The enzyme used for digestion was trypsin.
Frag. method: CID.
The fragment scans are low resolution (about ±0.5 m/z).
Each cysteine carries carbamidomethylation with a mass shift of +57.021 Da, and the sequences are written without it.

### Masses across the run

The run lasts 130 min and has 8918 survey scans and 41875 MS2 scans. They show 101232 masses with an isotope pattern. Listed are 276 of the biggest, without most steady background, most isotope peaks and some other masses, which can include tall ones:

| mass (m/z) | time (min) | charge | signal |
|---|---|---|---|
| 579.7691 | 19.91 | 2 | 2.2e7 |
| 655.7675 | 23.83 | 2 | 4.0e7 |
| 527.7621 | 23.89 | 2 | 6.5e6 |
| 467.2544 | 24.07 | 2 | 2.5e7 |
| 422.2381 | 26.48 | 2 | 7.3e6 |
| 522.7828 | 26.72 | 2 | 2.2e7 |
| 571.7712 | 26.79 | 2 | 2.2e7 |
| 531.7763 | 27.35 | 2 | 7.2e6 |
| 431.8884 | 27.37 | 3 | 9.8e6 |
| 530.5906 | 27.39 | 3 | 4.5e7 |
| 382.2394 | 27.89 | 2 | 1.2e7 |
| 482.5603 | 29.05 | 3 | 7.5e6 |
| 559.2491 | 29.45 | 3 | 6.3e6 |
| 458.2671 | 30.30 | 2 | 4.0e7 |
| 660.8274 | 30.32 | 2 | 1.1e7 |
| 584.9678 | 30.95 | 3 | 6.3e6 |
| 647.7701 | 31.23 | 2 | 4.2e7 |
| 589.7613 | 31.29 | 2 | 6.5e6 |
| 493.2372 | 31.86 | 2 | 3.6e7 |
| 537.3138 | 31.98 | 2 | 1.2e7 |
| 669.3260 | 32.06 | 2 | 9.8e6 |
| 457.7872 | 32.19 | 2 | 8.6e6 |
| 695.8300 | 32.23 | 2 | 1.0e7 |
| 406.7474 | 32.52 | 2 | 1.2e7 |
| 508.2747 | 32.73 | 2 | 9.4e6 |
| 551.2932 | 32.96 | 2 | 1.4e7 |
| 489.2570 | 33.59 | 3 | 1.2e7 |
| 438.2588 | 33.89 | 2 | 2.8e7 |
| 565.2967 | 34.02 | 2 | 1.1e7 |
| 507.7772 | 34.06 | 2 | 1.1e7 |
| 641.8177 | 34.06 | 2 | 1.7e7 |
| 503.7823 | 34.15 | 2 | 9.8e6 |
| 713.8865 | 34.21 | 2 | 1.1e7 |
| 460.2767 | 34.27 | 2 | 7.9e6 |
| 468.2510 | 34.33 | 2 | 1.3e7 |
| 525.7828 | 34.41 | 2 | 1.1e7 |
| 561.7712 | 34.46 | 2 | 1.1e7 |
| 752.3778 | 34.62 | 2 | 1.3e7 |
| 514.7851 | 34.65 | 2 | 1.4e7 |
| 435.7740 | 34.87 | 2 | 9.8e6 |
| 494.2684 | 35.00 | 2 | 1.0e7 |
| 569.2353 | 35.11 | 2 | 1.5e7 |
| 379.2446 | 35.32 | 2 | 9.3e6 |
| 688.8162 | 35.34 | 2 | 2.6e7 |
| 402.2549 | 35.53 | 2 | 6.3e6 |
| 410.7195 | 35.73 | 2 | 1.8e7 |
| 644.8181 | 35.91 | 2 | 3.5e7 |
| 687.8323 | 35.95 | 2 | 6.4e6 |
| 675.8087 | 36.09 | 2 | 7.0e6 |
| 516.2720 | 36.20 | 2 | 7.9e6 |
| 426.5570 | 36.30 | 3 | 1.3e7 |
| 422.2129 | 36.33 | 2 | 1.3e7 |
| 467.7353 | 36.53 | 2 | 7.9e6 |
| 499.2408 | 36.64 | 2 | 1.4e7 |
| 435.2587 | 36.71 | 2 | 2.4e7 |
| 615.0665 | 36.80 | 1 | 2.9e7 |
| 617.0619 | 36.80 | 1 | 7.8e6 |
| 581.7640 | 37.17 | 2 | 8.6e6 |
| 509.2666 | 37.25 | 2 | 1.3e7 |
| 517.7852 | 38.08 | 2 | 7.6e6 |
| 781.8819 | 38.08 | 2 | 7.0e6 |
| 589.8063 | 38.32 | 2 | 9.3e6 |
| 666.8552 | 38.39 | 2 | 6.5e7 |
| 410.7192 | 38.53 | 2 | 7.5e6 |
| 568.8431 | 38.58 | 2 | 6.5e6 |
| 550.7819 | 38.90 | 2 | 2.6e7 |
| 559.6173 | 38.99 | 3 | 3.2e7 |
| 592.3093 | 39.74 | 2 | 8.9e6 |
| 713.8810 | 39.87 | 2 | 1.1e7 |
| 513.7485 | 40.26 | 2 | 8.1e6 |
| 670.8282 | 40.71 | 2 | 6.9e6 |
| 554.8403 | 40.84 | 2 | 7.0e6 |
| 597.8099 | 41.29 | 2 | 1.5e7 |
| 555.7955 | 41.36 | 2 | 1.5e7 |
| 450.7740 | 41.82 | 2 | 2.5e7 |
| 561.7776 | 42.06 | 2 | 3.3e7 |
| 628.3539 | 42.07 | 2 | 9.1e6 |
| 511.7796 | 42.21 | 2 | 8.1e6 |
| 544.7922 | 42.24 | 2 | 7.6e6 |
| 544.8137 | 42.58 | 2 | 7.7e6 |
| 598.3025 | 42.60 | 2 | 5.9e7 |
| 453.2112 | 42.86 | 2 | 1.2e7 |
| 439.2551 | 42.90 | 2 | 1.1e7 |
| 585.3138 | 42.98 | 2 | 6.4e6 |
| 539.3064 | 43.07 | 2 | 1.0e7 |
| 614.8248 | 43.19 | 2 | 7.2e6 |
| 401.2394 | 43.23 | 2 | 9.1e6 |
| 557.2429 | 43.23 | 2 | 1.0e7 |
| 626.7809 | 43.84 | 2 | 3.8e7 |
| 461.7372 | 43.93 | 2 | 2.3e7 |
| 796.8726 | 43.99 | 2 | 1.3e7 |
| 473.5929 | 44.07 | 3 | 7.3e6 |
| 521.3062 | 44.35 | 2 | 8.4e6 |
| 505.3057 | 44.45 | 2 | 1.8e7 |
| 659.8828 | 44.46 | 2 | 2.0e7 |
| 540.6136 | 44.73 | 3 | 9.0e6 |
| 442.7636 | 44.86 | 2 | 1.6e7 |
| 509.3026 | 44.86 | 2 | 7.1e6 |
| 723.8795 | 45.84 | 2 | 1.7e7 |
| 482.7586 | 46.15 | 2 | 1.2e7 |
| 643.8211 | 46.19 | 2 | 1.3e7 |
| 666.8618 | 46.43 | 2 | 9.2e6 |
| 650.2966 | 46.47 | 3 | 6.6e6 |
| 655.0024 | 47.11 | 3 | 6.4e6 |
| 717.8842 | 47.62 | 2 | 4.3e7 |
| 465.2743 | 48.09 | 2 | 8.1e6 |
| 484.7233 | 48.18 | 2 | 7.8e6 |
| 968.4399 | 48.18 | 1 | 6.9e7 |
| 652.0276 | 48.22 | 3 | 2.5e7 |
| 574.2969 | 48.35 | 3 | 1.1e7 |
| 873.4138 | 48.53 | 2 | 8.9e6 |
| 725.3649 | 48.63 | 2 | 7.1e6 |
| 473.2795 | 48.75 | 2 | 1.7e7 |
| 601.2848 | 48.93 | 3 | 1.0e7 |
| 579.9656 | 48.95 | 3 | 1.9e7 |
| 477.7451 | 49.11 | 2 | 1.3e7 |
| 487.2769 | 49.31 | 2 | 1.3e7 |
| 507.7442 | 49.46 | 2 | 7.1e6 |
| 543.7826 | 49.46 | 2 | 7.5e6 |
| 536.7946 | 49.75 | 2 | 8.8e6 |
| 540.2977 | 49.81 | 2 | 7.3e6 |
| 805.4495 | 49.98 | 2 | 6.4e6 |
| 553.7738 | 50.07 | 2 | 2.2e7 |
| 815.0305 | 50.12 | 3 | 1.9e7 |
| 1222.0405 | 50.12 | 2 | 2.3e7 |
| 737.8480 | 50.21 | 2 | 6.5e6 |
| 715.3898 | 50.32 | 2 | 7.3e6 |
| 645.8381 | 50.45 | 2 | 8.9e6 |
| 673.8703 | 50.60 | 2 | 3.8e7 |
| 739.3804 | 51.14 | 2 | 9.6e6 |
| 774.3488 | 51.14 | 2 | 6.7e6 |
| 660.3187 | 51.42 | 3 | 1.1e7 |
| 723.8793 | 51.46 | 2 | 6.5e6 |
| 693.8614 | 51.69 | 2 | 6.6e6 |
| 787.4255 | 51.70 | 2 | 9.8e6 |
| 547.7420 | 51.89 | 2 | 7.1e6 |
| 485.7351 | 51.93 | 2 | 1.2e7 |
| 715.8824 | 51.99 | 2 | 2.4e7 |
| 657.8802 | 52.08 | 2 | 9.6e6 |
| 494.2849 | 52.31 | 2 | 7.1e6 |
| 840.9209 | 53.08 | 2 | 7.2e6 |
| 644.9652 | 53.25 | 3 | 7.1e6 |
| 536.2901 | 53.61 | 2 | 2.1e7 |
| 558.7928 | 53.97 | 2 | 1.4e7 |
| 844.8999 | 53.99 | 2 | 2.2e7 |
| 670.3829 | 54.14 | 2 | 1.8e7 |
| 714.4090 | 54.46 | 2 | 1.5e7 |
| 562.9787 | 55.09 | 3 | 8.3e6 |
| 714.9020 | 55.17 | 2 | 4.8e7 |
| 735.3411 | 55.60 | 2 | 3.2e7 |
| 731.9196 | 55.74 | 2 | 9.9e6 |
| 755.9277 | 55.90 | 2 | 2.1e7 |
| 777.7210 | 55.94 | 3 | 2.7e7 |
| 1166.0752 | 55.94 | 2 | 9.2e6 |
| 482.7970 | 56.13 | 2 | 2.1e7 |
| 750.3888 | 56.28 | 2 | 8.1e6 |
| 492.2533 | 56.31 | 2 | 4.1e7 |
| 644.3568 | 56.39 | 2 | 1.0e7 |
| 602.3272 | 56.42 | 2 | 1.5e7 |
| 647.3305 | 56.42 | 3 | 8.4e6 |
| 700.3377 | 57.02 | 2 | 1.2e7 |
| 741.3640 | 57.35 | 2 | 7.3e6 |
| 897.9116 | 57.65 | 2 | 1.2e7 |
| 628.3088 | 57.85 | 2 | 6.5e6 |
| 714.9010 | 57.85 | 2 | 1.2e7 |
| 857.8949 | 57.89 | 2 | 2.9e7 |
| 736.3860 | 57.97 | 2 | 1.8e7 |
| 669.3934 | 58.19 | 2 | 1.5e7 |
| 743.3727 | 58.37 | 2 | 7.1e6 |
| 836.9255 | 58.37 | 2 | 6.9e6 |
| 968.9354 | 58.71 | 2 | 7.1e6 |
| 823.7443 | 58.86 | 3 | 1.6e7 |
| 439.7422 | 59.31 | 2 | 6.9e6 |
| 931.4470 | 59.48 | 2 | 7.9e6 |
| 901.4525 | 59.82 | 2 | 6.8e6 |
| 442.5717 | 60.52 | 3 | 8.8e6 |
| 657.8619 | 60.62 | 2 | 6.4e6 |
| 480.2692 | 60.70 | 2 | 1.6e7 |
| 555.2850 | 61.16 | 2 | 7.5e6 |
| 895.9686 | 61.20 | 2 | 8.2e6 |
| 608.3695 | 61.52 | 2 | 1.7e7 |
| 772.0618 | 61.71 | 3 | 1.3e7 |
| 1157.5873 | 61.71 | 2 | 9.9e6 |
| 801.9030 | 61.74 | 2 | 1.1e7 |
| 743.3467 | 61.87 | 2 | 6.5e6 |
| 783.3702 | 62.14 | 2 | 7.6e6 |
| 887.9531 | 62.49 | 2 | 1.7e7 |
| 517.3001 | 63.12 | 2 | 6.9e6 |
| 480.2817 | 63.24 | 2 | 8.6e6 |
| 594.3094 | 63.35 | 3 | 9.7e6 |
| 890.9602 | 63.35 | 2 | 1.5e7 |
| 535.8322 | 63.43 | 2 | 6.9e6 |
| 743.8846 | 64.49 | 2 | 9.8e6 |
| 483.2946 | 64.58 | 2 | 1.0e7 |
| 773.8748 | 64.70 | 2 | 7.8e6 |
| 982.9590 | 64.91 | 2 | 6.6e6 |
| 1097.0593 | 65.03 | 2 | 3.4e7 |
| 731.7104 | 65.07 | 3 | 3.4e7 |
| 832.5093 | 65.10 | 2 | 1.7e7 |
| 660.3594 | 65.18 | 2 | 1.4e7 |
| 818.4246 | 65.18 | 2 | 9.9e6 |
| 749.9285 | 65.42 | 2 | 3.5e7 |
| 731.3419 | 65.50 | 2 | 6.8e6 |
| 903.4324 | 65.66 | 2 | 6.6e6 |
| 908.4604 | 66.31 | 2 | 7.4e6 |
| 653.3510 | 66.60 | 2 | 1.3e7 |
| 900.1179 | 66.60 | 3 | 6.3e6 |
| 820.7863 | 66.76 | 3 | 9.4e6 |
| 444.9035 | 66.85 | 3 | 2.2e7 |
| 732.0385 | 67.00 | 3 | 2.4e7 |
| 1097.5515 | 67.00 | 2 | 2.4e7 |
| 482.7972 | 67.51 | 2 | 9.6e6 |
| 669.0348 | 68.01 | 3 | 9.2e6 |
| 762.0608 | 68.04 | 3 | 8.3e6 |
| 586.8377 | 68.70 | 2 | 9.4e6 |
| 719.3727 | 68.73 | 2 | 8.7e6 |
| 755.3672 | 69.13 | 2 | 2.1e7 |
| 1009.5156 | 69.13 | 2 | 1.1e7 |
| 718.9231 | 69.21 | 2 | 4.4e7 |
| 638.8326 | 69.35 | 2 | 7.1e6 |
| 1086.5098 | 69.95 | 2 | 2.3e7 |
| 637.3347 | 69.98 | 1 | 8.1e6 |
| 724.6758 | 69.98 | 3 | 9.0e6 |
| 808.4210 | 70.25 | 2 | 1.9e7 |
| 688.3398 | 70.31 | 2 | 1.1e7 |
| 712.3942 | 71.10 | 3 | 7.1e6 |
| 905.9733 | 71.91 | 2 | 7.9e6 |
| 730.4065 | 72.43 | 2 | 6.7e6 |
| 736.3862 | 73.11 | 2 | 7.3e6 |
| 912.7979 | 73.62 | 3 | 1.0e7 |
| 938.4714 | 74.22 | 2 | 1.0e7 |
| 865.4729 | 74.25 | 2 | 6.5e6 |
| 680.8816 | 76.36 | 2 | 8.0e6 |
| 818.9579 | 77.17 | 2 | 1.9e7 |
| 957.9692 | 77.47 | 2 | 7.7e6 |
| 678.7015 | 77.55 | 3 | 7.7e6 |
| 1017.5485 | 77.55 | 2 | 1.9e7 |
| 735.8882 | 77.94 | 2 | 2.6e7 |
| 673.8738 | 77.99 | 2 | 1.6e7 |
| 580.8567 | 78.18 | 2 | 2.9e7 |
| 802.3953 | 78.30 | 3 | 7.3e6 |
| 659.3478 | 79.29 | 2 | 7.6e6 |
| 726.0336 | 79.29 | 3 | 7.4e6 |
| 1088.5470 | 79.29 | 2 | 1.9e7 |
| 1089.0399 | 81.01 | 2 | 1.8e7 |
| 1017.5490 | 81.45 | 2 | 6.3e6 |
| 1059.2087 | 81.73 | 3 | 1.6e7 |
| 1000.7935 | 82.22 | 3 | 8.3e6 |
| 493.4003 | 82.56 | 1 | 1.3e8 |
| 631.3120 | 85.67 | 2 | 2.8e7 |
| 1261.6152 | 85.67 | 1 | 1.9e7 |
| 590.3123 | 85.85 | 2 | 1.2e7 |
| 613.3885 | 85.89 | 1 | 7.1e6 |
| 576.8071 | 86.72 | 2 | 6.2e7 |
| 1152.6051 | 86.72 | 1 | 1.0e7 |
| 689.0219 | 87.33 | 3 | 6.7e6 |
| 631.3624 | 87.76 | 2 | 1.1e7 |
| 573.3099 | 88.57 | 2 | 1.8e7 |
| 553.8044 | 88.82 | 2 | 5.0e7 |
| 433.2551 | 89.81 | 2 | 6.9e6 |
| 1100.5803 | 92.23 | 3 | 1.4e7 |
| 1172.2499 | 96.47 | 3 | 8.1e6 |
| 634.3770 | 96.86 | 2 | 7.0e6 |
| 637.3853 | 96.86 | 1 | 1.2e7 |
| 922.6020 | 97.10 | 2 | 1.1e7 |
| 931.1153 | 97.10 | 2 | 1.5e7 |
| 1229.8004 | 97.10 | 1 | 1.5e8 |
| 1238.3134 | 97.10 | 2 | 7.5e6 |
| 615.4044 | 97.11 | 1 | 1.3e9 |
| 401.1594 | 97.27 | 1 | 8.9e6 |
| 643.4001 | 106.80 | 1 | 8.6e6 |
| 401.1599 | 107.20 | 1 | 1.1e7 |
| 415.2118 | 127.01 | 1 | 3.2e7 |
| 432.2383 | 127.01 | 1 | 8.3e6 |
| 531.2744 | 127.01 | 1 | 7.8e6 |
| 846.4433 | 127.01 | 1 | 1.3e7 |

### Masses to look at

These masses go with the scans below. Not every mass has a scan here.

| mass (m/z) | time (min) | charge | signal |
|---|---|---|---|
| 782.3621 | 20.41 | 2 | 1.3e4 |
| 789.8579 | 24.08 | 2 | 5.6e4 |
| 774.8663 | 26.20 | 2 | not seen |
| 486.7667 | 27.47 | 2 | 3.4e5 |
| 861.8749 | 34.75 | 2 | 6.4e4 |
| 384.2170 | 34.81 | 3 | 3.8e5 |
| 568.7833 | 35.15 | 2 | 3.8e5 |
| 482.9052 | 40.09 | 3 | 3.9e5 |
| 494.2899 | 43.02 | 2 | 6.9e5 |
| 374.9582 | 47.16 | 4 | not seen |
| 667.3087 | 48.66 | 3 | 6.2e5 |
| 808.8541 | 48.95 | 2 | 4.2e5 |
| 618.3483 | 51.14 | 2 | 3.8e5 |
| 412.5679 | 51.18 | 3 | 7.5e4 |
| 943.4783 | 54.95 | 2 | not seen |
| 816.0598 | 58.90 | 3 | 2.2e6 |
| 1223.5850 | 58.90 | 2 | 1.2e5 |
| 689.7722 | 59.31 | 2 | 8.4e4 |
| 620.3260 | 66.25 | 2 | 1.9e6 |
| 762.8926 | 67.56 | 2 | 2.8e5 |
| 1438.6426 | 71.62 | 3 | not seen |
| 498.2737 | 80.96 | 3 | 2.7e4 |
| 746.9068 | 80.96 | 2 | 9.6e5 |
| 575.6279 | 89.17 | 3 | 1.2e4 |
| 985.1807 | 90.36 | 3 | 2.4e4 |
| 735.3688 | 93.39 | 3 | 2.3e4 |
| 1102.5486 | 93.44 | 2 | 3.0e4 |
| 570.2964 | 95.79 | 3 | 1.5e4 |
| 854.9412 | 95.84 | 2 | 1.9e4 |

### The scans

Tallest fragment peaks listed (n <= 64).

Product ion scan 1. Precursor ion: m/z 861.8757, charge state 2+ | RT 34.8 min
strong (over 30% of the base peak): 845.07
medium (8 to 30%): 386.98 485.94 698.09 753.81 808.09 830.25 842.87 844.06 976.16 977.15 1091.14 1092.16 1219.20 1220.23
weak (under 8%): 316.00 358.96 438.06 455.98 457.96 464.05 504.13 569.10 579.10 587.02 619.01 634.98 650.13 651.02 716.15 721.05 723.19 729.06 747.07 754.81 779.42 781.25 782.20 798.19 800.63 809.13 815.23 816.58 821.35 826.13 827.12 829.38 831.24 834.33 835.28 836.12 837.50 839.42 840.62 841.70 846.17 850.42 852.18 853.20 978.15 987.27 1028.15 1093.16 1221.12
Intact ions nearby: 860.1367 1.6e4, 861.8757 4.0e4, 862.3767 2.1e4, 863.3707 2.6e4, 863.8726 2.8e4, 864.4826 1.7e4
Assigned peaks: b4-H2O 386.98, y4 464.05, b5-H2O 485.94, b5 504.13, y5 579.10, y6 650.13, y7 721.05, b7-H2O 729.06, b7 747.07, y8 808.09, y8 M+1 809.13, b8-H2O 826.13, b8-NH3 827.12, b8 844.06, y10 976.16, y10 M+1 977.15, y11 1091.14, y11 M+1 1092.16, y12 1219.20, y12 M+1 1220.23
Likeliest peptide: EM(+15.99)GAVQDPASAADMASR
Match confidence: firm

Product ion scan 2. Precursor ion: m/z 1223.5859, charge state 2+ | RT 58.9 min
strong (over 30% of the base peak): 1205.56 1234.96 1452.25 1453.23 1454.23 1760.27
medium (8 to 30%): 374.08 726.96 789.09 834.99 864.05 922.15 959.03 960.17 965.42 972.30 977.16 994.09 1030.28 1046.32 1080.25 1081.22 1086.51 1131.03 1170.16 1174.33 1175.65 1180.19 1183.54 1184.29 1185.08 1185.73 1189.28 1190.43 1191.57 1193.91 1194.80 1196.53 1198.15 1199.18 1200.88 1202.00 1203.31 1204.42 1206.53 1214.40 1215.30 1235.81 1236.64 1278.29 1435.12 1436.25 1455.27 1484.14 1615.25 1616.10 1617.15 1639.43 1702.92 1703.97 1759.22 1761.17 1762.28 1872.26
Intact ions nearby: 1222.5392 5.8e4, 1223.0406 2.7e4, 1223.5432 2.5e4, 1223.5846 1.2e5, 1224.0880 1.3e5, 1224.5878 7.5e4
Assigned peaks: y3 374.08, y14++ or b8-NH3 726.96, y8 834.99, y9 922.15, y19++ 972.30, b10-NH3 977.16, b10 994.09, y11 1080.25, y11 M+1 1081.22, y23++ 1194.80, precursor-H2O++ 1214.40, y14 1452.25, y14 M+1 1453.23
Likeliest peptide: GAFINALGSYPQFGTSGSSDDAKR
Match confidence: good

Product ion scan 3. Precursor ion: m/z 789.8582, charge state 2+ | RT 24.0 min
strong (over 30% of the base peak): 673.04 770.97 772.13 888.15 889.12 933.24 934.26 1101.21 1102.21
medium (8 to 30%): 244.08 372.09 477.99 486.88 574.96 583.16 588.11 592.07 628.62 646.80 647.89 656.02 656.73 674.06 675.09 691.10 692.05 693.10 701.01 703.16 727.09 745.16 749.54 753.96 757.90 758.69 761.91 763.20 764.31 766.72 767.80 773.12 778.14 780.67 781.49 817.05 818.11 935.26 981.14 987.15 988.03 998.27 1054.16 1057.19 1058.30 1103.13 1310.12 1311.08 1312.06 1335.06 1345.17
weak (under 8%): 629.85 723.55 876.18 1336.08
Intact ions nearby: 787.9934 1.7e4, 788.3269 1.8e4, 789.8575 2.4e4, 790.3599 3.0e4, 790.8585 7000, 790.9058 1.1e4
Assigned peaks: y2 244.08, y3 372.09, b5 477.99, y4 486.88, b6-NH3 574.96, y5 588.11, b6 592.07, b7-H2O or y13++ 673.04, b7 691.10, b7 M+1 692.05, y6 703.16, b8 761.91, precursor-H2O++ 780.67, y7 817.05, y7 M+1 818.11, b9 876.18, y8 888.15, y8 M+1 889.12, y9 987.15, y9 M+1 988.03, y10 1101.21, y10 M+1 1102.21
Likeliest peptide: SM(+15.99)SGVNVANDTDQPK
Match confidence: firm

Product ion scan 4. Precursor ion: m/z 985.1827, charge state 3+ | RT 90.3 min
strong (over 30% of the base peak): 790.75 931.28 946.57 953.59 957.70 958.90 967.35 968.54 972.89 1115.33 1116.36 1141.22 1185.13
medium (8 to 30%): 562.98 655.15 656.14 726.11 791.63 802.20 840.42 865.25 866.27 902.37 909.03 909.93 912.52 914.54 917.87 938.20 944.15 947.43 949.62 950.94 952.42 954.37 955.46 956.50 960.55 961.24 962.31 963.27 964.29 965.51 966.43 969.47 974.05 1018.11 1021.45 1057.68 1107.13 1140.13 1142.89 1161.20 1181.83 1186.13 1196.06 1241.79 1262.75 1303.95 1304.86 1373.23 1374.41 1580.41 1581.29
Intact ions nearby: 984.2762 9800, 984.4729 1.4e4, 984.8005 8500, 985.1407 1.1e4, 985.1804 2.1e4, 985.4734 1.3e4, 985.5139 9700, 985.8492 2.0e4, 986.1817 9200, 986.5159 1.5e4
Assigned peaks: y14++ 790.75, y7 840.42, b19++ 944.15, y17++ 946.57, b21++ 1057.68, y21++ 1115.33, y23++ 1262.75, b25++ 1303.95
Likeliest peptide: ALSSAYMPIGAVLVSPEISQVIYSESNK
Match confidence: tentative

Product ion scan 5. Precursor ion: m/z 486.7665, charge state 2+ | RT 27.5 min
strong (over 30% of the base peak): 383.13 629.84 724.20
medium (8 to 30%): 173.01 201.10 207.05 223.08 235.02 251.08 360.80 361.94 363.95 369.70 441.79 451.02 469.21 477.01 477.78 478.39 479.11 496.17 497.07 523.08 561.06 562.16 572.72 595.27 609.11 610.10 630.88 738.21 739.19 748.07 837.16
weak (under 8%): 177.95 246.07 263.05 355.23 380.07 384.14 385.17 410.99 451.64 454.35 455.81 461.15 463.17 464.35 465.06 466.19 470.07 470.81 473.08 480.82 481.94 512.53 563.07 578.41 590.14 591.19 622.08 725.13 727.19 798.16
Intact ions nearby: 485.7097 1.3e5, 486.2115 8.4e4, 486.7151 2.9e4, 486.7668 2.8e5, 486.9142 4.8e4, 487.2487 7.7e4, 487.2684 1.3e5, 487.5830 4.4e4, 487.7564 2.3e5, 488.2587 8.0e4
Assigned peaks: a2 207.05, b2 235.02, y2 246.07, b3 363.95, y6++ 369.70, y3 383.13, y3 M+1 384.14, b4 477.01, y4-NH3 479.11, y4 496.17, y4 M+1 497.07, a5 562.16, b5 590.14, y5 609.11, y5 M+1 610.10, b6 727.19, y6 738.21, y6 M+1 739.19, b7 798.16
Likeliest peptide: AYELIHAR
Match confidence: firm

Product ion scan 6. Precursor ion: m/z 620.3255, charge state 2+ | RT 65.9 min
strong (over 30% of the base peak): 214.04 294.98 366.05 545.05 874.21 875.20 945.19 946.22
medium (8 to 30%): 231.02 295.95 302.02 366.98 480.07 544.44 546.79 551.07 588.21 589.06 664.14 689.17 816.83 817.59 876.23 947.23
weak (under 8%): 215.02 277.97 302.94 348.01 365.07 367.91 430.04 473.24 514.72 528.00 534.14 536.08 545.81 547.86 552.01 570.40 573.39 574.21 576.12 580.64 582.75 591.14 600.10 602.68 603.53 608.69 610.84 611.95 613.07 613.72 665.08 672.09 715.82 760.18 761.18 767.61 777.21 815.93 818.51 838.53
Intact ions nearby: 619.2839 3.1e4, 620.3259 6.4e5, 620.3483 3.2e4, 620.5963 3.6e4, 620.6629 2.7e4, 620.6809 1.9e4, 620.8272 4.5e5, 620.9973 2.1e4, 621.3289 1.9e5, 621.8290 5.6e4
Assigned peaks: b2 294.98, y3 365.07, b3 366.05, b3 M+1 366.98, y4 480.07, y5-NH3 534.14, y10++ 546.79, y5 551.07, y5 M+1 552.01, b5 576.12, y6 664.14, y6 M+1 665.08, b6 689.17, b7 760.18, y7 777.21, y8 874.21, y9 945.19, y9 M+1 946.22
Likeliest peptide: FM(+15.99)APILADFAK
Match confidence: firm

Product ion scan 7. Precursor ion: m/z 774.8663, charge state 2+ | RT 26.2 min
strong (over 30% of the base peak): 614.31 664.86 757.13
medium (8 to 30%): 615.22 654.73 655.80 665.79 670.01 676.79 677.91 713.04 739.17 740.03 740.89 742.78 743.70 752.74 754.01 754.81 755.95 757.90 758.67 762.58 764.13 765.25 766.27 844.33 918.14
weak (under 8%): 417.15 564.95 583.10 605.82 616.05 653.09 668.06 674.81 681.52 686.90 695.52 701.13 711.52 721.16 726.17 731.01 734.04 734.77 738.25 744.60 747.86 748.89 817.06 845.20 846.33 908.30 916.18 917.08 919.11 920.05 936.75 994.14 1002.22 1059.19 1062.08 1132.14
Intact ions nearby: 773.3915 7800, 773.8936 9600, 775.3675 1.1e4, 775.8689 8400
Assigned peaks: y4 417.15, y12++ 614.31, y13++ 664.86
Likeliest peptide: GYTPQGQM(+15.99)GPVGANR
Match confidence: good

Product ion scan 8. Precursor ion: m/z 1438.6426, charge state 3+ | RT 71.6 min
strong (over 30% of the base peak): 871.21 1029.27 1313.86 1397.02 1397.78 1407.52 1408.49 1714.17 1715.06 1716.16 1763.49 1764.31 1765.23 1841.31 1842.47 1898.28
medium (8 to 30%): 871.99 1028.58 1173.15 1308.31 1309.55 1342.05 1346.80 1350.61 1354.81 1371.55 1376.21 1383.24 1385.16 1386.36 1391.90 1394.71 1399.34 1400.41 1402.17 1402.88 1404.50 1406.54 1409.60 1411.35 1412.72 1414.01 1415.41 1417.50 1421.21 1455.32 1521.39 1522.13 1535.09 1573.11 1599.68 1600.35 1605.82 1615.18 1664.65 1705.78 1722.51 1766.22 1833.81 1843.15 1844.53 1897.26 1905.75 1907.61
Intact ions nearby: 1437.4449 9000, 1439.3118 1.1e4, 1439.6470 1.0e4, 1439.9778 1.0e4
Assigned peaks: y7 871.21, y18++ 1029.27, y34+++ 1313.86, y35+++ 1346.80, y24++ 1397.02, b12 1406.54, y26++ 1535.09, y29++ 1714.17, b30++ 1722.51, y30++ 1763.49, y33++ 1905.75
Likeliest peptide: YLVQQGVVTEECDPYFDTIGCSHPGCEPGFPTPQCLR
Match confidence: good

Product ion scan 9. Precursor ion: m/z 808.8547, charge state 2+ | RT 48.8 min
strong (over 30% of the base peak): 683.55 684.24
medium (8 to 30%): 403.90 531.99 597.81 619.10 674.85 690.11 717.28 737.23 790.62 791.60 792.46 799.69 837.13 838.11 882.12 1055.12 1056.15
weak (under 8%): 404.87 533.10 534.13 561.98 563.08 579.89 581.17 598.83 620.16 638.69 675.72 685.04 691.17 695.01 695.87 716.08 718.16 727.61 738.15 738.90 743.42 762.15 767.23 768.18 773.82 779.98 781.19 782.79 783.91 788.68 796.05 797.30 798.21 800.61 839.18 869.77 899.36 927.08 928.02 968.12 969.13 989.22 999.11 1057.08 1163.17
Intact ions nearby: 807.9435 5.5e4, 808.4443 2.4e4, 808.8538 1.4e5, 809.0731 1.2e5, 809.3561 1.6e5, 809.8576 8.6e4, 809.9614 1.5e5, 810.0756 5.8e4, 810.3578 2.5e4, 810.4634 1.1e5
Assigned peaks: y5 531.99, y5 M+1 533.10, b5 561.98, y6 619.10, y6 M+1 620.16, y13++ 684.24, y7 690.11, y7 M+1 691.17, b7-H2O 762.15, precursor-H2O++ 799.69, y8 837.13, b8 927.08, y9 968.12, y9 M+1 969.13, y10 1055.12, y10 M+1 1056.15
Likeliest peptide: YSPDVSMFASGDANR
Match confidence: firm

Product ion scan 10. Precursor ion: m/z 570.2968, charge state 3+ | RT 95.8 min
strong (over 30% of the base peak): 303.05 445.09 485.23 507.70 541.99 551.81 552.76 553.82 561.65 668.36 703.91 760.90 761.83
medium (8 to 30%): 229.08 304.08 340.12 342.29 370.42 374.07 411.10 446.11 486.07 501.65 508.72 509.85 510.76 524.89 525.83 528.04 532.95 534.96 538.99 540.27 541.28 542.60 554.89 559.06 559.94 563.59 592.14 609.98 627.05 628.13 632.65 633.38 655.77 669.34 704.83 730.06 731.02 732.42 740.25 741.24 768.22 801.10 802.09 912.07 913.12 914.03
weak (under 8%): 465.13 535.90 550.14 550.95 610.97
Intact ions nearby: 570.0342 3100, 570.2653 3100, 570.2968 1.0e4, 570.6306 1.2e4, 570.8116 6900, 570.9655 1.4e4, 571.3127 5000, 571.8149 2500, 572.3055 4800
Assigned peaks: y3 303.05, y4 374.07, y5 445.09, y9++ 485.23, b5 528.04, y10++ 541.99, b10-H2O++ 550.14, b10++ 559.06, y6 592.14, b11++ 632.65, y12++ 655.77, b12++ 668.36, b13++ 703.91, b14++ 732.42, b7 740.25, b7 M+1 741.24, y14++ 760.90, b15++ 768.22
Likeliest peptide: GMPLEVITEFFAAGAR
Match confidence: firm

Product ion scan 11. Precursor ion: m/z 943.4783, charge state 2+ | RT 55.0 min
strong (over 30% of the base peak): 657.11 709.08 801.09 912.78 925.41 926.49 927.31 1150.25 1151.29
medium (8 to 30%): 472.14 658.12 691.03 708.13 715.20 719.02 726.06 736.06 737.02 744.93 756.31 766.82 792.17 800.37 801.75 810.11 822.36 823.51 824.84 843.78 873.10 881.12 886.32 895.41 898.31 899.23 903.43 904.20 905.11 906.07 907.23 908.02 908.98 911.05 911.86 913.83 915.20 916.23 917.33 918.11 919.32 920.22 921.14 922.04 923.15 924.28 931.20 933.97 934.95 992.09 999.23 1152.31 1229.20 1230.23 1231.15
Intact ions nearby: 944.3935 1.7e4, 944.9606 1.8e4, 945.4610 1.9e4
Assigned peaks: -
Likeliest peptide: none found

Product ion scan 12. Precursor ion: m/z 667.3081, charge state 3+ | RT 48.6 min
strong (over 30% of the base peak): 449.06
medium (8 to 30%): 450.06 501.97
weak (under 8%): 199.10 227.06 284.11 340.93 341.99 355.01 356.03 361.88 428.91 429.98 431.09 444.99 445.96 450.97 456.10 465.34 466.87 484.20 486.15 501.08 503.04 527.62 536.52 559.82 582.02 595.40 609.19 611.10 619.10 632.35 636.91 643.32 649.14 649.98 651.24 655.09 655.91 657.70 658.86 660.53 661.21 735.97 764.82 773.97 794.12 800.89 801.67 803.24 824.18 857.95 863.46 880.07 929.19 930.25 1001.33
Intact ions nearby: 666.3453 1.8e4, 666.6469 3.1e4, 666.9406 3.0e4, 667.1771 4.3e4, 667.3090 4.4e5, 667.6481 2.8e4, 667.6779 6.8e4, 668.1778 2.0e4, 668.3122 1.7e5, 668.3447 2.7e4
Assigned peaks: -
Likeliest peptide: none found

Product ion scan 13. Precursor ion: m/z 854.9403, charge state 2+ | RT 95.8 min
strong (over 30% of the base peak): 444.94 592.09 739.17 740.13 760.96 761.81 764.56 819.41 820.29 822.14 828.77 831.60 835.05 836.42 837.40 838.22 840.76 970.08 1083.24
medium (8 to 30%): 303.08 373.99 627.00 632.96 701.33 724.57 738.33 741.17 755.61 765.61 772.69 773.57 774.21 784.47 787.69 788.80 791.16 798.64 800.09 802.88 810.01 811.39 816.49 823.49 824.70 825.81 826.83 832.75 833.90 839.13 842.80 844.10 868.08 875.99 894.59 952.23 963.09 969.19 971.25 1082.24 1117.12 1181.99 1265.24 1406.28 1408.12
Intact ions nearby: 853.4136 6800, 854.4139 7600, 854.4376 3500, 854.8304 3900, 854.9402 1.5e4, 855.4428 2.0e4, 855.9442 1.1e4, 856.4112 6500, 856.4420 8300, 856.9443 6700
The same neutral mass as scan 10, at another charge and at about the same time. Shared peaks include that scan's b7, y3, y4, y5, y6 and y14++.
Assigned peaks: y3 303.08, y4 373.99, y5 444.94, y6 592.09, b6 627.00, y7 739.17, b7 740.13, b7 M+1 741.17, y14++ 760.96, y8 868.08, b9-H2O or y9-NH3 952.23, y9 969.19, y10 1082.24
Likeliest peptide: GMPLEVITEFFAAGAR
Match confidence: firm

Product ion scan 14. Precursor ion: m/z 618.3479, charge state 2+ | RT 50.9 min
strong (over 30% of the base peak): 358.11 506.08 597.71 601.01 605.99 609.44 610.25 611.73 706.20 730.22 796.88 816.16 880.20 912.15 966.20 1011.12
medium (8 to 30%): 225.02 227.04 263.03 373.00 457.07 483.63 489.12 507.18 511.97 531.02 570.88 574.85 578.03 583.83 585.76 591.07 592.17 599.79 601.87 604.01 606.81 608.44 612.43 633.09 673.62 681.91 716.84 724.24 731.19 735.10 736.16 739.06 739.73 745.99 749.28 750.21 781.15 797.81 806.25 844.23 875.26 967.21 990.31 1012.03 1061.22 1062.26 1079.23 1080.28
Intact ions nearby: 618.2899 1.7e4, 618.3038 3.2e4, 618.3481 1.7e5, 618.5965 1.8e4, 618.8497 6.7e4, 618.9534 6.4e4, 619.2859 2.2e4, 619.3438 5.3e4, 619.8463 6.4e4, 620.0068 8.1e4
Assigned peaks: y8++ 483.63, y4-NH3 489.12, y4 506.08, y4 M+1 507.18, b4-H2O 511.97, b5 601.01, b5 M+1 601.87, precursor-H2O++ 609.44, y6 706.20, b6 730.22, b6 M+1 731.19, y8 966.20, y8 M+1 967.21, b8 990.31, b9 1061.22, b9 M+1 1062.26, y9 1079.23, y9 M+1 1080.28
Likeliest peptide: RIPYAELFAR
Match confidence: firm

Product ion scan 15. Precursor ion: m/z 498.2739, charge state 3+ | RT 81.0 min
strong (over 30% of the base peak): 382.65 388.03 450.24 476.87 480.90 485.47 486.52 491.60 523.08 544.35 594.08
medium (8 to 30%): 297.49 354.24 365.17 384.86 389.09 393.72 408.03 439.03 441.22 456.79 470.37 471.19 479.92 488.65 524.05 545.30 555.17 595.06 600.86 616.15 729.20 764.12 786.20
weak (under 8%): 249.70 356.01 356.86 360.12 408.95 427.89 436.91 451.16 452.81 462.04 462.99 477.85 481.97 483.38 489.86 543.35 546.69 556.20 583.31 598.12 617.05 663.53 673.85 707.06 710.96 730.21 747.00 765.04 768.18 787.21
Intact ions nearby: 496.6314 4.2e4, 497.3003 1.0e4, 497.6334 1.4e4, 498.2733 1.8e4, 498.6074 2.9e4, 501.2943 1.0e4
Assigned peaks: y5++ 297.49, y6++ 354.24, b6++ 365.17, y7++ 382.65, b3-H2O 388.03, b3-H2O M+1 389.09, b7++ 393.72, y3 408.03, y8++ 439.03, b8-H2O++ 441.22, b8++ 450.24, b9-H2O++ 476.87, b9++ 485.47, y4 523.08, y4 M+1 524.05, y10++ 544.35, y5 594.08, y5 M+1 595.06, b5-H2O 598.12, y11++ 600.86, b5 616.15, b6 729.20, y7 764.12, y7 M+1 765.04, b7 786.20, b7 M+1 787.21
Likeliest peptide: EYLPILGLADFNK
Match confidence: firm

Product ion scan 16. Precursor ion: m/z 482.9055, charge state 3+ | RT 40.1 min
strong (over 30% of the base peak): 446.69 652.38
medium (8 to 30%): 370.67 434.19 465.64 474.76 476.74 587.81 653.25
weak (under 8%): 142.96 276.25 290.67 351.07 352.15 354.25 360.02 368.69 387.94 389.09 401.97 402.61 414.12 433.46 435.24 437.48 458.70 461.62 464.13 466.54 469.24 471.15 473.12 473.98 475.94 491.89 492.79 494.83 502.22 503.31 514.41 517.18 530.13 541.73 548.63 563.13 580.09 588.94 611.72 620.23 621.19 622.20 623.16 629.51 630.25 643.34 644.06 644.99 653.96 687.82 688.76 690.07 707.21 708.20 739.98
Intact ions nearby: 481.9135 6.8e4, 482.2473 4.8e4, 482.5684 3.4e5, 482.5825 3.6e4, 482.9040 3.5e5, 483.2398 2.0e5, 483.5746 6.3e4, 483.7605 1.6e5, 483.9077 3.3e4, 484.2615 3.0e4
Assigned peaks: y3 351.07, y7++ 354.25, b6++ 370.67, y8++ 434.19, y4 464.13, y9-H2O++ 474.76, precursor-H2O+++ 476.74, b10++ 548.63, b5 580.09, y6 620.23, y6 M+1 621.19, b11++ 622.20, y7 707.21, y7 M+1 708.20
Likeliest peptide: HVEDVCSGVIFGK
Match confidence: firm

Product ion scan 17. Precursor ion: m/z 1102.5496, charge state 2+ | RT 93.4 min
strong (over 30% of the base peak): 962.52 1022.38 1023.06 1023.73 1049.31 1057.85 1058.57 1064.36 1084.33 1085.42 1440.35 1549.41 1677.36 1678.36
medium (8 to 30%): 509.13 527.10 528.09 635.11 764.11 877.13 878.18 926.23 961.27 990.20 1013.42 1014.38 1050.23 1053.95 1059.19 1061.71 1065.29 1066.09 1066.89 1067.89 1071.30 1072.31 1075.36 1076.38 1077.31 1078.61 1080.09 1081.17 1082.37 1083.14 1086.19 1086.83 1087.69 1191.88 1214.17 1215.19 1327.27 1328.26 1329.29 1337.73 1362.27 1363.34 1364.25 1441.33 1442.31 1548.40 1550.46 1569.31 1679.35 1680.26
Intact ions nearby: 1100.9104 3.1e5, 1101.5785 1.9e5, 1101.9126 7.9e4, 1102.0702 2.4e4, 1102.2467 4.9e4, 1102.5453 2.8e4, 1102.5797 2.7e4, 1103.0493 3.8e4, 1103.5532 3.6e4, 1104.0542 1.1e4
Assigned peaks: b5-H2O 509.13, b5 527.10, y7 635.11, y8 764.11, y9 877.13, y9 M+1 878.18, y10 990.20, b10-H2O 1083.14, b11 1214.17, b11 M+1 1215.19, b12 1327.27, b13 1440.35, b13 M+1 1441.33, y16 1677.36, y16 M+1 1678.36
Likeliest peptide: TQTPVPEGYQLLIESMANAAA
Match confidence: good

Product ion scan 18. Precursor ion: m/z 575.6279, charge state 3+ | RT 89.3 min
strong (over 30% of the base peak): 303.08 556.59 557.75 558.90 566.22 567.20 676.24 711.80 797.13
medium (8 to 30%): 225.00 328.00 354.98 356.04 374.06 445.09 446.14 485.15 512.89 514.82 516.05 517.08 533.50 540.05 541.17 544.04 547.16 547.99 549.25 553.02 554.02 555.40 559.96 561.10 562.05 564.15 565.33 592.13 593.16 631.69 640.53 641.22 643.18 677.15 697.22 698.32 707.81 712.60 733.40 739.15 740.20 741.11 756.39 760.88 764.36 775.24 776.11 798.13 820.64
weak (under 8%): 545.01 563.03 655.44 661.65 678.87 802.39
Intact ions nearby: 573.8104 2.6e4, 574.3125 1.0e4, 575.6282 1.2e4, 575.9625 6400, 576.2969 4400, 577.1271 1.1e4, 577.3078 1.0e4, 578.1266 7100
Compared with scan 10, the neutral mass is about 15.99 Da heavier. Recurring here: that scan's y3, y4, y5, y6 and y14++. Shifted by that mass, divided by the ion's charge: that scan's b5 to 544.04, b12++ to 676.24, b13++ to 711.80, b14++ to 740.20.
Assigned peaks: y3 303.08, y4 374.06, y5 445.09, b5 544.04, b5 M+1 545.01, y6 592.13, b6 643.18, b12++ 676.24, b13++ 711.80, b14++ 740.20, y14++ 760.88
Likeliest peptide: GM(+15.99)PLEVITEFFAAGAR
Match confidence: good

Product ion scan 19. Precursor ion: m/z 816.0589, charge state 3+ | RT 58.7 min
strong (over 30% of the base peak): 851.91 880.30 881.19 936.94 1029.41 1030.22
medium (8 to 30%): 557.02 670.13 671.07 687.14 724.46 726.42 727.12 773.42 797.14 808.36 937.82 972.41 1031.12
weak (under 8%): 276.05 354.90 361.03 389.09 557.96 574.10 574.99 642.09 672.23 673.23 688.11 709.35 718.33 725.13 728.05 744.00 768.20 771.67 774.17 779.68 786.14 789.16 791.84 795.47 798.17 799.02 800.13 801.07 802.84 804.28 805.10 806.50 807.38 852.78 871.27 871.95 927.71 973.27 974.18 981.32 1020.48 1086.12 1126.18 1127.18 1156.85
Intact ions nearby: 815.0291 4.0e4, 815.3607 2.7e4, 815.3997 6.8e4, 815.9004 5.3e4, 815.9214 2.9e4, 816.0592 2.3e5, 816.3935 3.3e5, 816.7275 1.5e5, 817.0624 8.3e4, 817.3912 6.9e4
Assigned peaks: b3 276.05, b4 389.09, b7 or y20+++ 687.14, y21+++ 724.46, b8-H2O 726.42, y14++ 727.12, y22+++ 773.42, y23+++ 797.14, b16++ 806.50, y15++ 808.36, y16++ 851.91, y17++ 880.30, y18++ 936.94, y19++ 972.41, y20++ 1029.41, y21++ 1086.12
Likeliest peptide: GAFINALGSYPQFGTSGSSDDAKR
Match confidence: good

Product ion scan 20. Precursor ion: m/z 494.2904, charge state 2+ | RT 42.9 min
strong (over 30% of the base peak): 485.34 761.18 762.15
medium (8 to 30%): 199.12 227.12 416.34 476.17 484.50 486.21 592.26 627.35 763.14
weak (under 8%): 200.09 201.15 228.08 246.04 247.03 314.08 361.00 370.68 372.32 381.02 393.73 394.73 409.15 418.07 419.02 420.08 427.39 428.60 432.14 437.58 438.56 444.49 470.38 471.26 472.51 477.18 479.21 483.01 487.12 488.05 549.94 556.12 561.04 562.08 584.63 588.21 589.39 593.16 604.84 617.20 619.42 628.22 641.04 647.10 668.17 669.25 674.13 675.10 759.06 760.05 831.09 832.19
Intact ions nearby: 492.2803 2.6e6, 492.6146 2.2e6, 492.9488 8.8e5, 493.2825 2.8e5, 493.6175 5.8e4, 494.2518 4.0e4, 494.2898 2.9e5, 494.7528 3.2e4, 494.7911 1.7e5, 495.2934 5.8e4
Assigned peaks: a2 199.12, b2 227.12, y2 246.04, b3 314.08, b4-H2O 409.15, y4 432.14, precursor-H2O++ 485.34, b5 556.12, y7 761.18, y7 M+1 762.15
Likeliest peptide: LLSLEGEVK
Match confidence: firm

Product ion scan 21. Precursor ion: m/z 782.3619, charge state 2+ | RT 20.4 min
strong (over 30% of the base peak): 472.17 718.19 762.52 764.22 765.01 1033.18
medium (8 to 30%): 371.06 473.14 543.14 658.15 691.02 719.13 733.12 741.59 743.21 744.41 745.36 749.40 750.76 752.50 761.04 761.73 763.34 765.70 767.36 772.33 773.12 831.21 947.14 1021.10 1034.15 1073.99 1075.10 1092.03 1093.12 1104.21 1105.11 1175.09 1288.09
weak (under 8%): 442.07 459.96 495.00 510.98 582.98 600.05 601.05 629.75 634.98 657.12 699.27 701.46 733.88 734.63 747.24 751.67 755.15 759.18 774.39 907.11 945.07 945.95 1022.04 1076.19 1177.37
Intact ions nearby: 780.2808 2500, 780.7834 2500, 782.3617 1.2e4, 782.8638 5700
Assigned peaks: b4-H2O 371.06, b5-H2O 442.07, b5 459.96, y4 472.17, y4 M+1 473.14, y5 543.14, b7-H2O 600.05, y6 657.12, y15++ 718.19, b8 733.12, precursor-H2O++ 773.12, y8 831.21, b10 907.11, b11 1021.10, b11 M+1 1022.04, y10 1033.18, y10 M+1 1034.15, b12 1092.03, b12 M+1 1093.12, y11 1104.21, y11 M+1 1105.11, y12 1175.09
Likeliest peptide: ESTAAASDSSNAPVEK
Match confidence: firm

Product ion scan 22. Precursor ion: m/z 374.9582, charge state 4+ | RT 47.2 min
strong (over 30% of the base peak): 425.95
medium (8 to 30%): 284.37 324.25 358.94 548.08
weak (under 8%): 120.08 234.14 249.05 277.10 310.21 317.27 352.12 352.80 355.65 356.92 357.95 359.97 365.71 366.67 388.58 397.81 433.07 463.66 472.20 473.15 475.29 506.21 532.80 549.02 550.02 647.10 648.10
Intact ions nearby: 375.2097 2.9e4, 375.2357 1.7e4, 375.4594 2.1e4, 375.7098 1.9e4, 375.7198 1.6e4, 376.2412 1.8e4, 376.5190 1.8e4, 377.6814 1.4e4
Assigned peaks: y7+++ 284.37, b5++ 324.25, y6++ 352.12, b6++ 397.81, y7++ 425.95, y4-NH3 472.20, y4-NH3 M+1 473.15, y8++ 475.29, y9++ 532.80, b4 548.08, b4 M+1 549.02, b5 647.10, b5 M+1 648.10
Likeliest peptide: RFEDVFVDTLKK
Match confidence: good

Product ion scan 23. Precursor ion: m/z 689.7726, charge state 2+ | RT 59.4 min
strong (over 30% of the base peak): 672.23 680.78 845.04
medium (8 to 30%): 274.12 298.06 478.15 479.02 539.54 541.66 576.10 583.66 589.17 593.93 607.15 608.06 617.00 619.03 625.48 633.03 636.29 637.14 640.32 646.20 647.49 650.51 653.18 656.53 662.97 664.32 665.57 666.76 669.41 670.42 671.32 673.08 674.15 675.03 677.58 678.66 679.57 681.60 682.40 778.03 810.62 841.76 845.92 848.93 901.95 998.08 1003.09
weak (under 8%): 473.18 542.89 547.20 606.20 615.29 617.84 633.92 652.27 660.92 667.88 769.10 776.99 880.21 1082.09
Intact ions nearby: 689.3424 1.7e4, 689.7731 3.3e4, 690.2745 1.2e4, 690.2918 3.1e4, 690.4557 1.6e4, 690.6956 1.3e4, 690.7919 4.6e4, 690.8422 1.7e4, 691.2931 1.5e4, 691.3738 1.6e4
Assigned peaks: -
Likeliest peptide: no confident match

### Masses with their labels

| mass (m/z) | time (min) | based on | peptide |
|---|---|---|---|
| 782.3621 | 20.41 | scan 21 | ESTAAASDSSNAPVEK |
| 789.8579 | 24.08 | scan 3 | SM(+15.99)SGVNVANDTDQPK |
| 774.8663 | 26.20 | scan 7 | GYTPQGQM(+15.99)GPVGANR |
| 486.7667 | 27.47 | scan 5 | AYELIHAR |
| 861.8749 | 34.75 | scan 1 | EM(+15.99)GAVQDPASAADMASR |
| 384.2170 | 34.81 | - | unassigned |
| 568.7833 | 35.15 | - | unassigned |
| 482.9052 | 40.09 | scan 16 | HVEDVCSGVIFGK |
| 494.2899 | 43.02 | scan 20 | LLSLEGEVK |
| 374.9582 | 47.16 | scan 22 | RFEDVFVDTLKK |
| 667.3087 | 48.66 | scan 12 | unassigned |
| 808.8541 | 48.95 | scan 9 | YSPDVSMFASGDANR |
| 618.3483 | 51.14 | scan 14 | RIPYAELFAR |
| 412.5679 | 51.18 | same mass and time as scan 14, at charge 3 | RIPYAELFAR |
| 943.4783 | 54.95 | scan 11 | unassigned |
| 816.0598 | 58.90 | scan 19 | GAFINALGSYPQFGTSGSSDDAKR |
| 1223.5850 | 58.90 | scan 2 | GAFINALGSYPQFGTSGSSDDAKR |
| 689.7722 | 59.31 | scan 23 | unassigned |
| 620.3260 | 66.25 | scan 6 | FM(+15.99)APILADFAK |
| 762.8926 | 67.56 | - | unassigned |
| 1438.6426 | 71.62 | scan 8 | YLVQQGVVTEECDPYFDTIGCSHPGCEPGFPTPQCLR |
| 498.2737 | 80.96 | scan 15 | EYLPILGLADFNK |
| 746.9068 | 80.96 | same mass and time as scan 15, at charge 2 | EYLPILGLADFNK |
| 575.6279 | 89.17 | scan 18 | GM(+15.99)PLEVITEFFAAGAR |
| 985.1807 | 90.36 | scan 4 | ALSSAYMPIGAVLVSPEISQVIYSESNK (uncertain) |
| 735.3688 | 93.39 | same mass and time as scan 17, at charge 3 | TQTPVPEGYQLLIESMANAAA |
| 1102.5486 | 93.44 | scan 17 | TQTPVPEGYQLLIESMANAAA |
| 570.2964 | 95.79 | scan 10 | GMPLEVITEFFAAGAR |
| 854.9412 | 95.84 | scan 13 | GMPLEVITEFFAAGAR |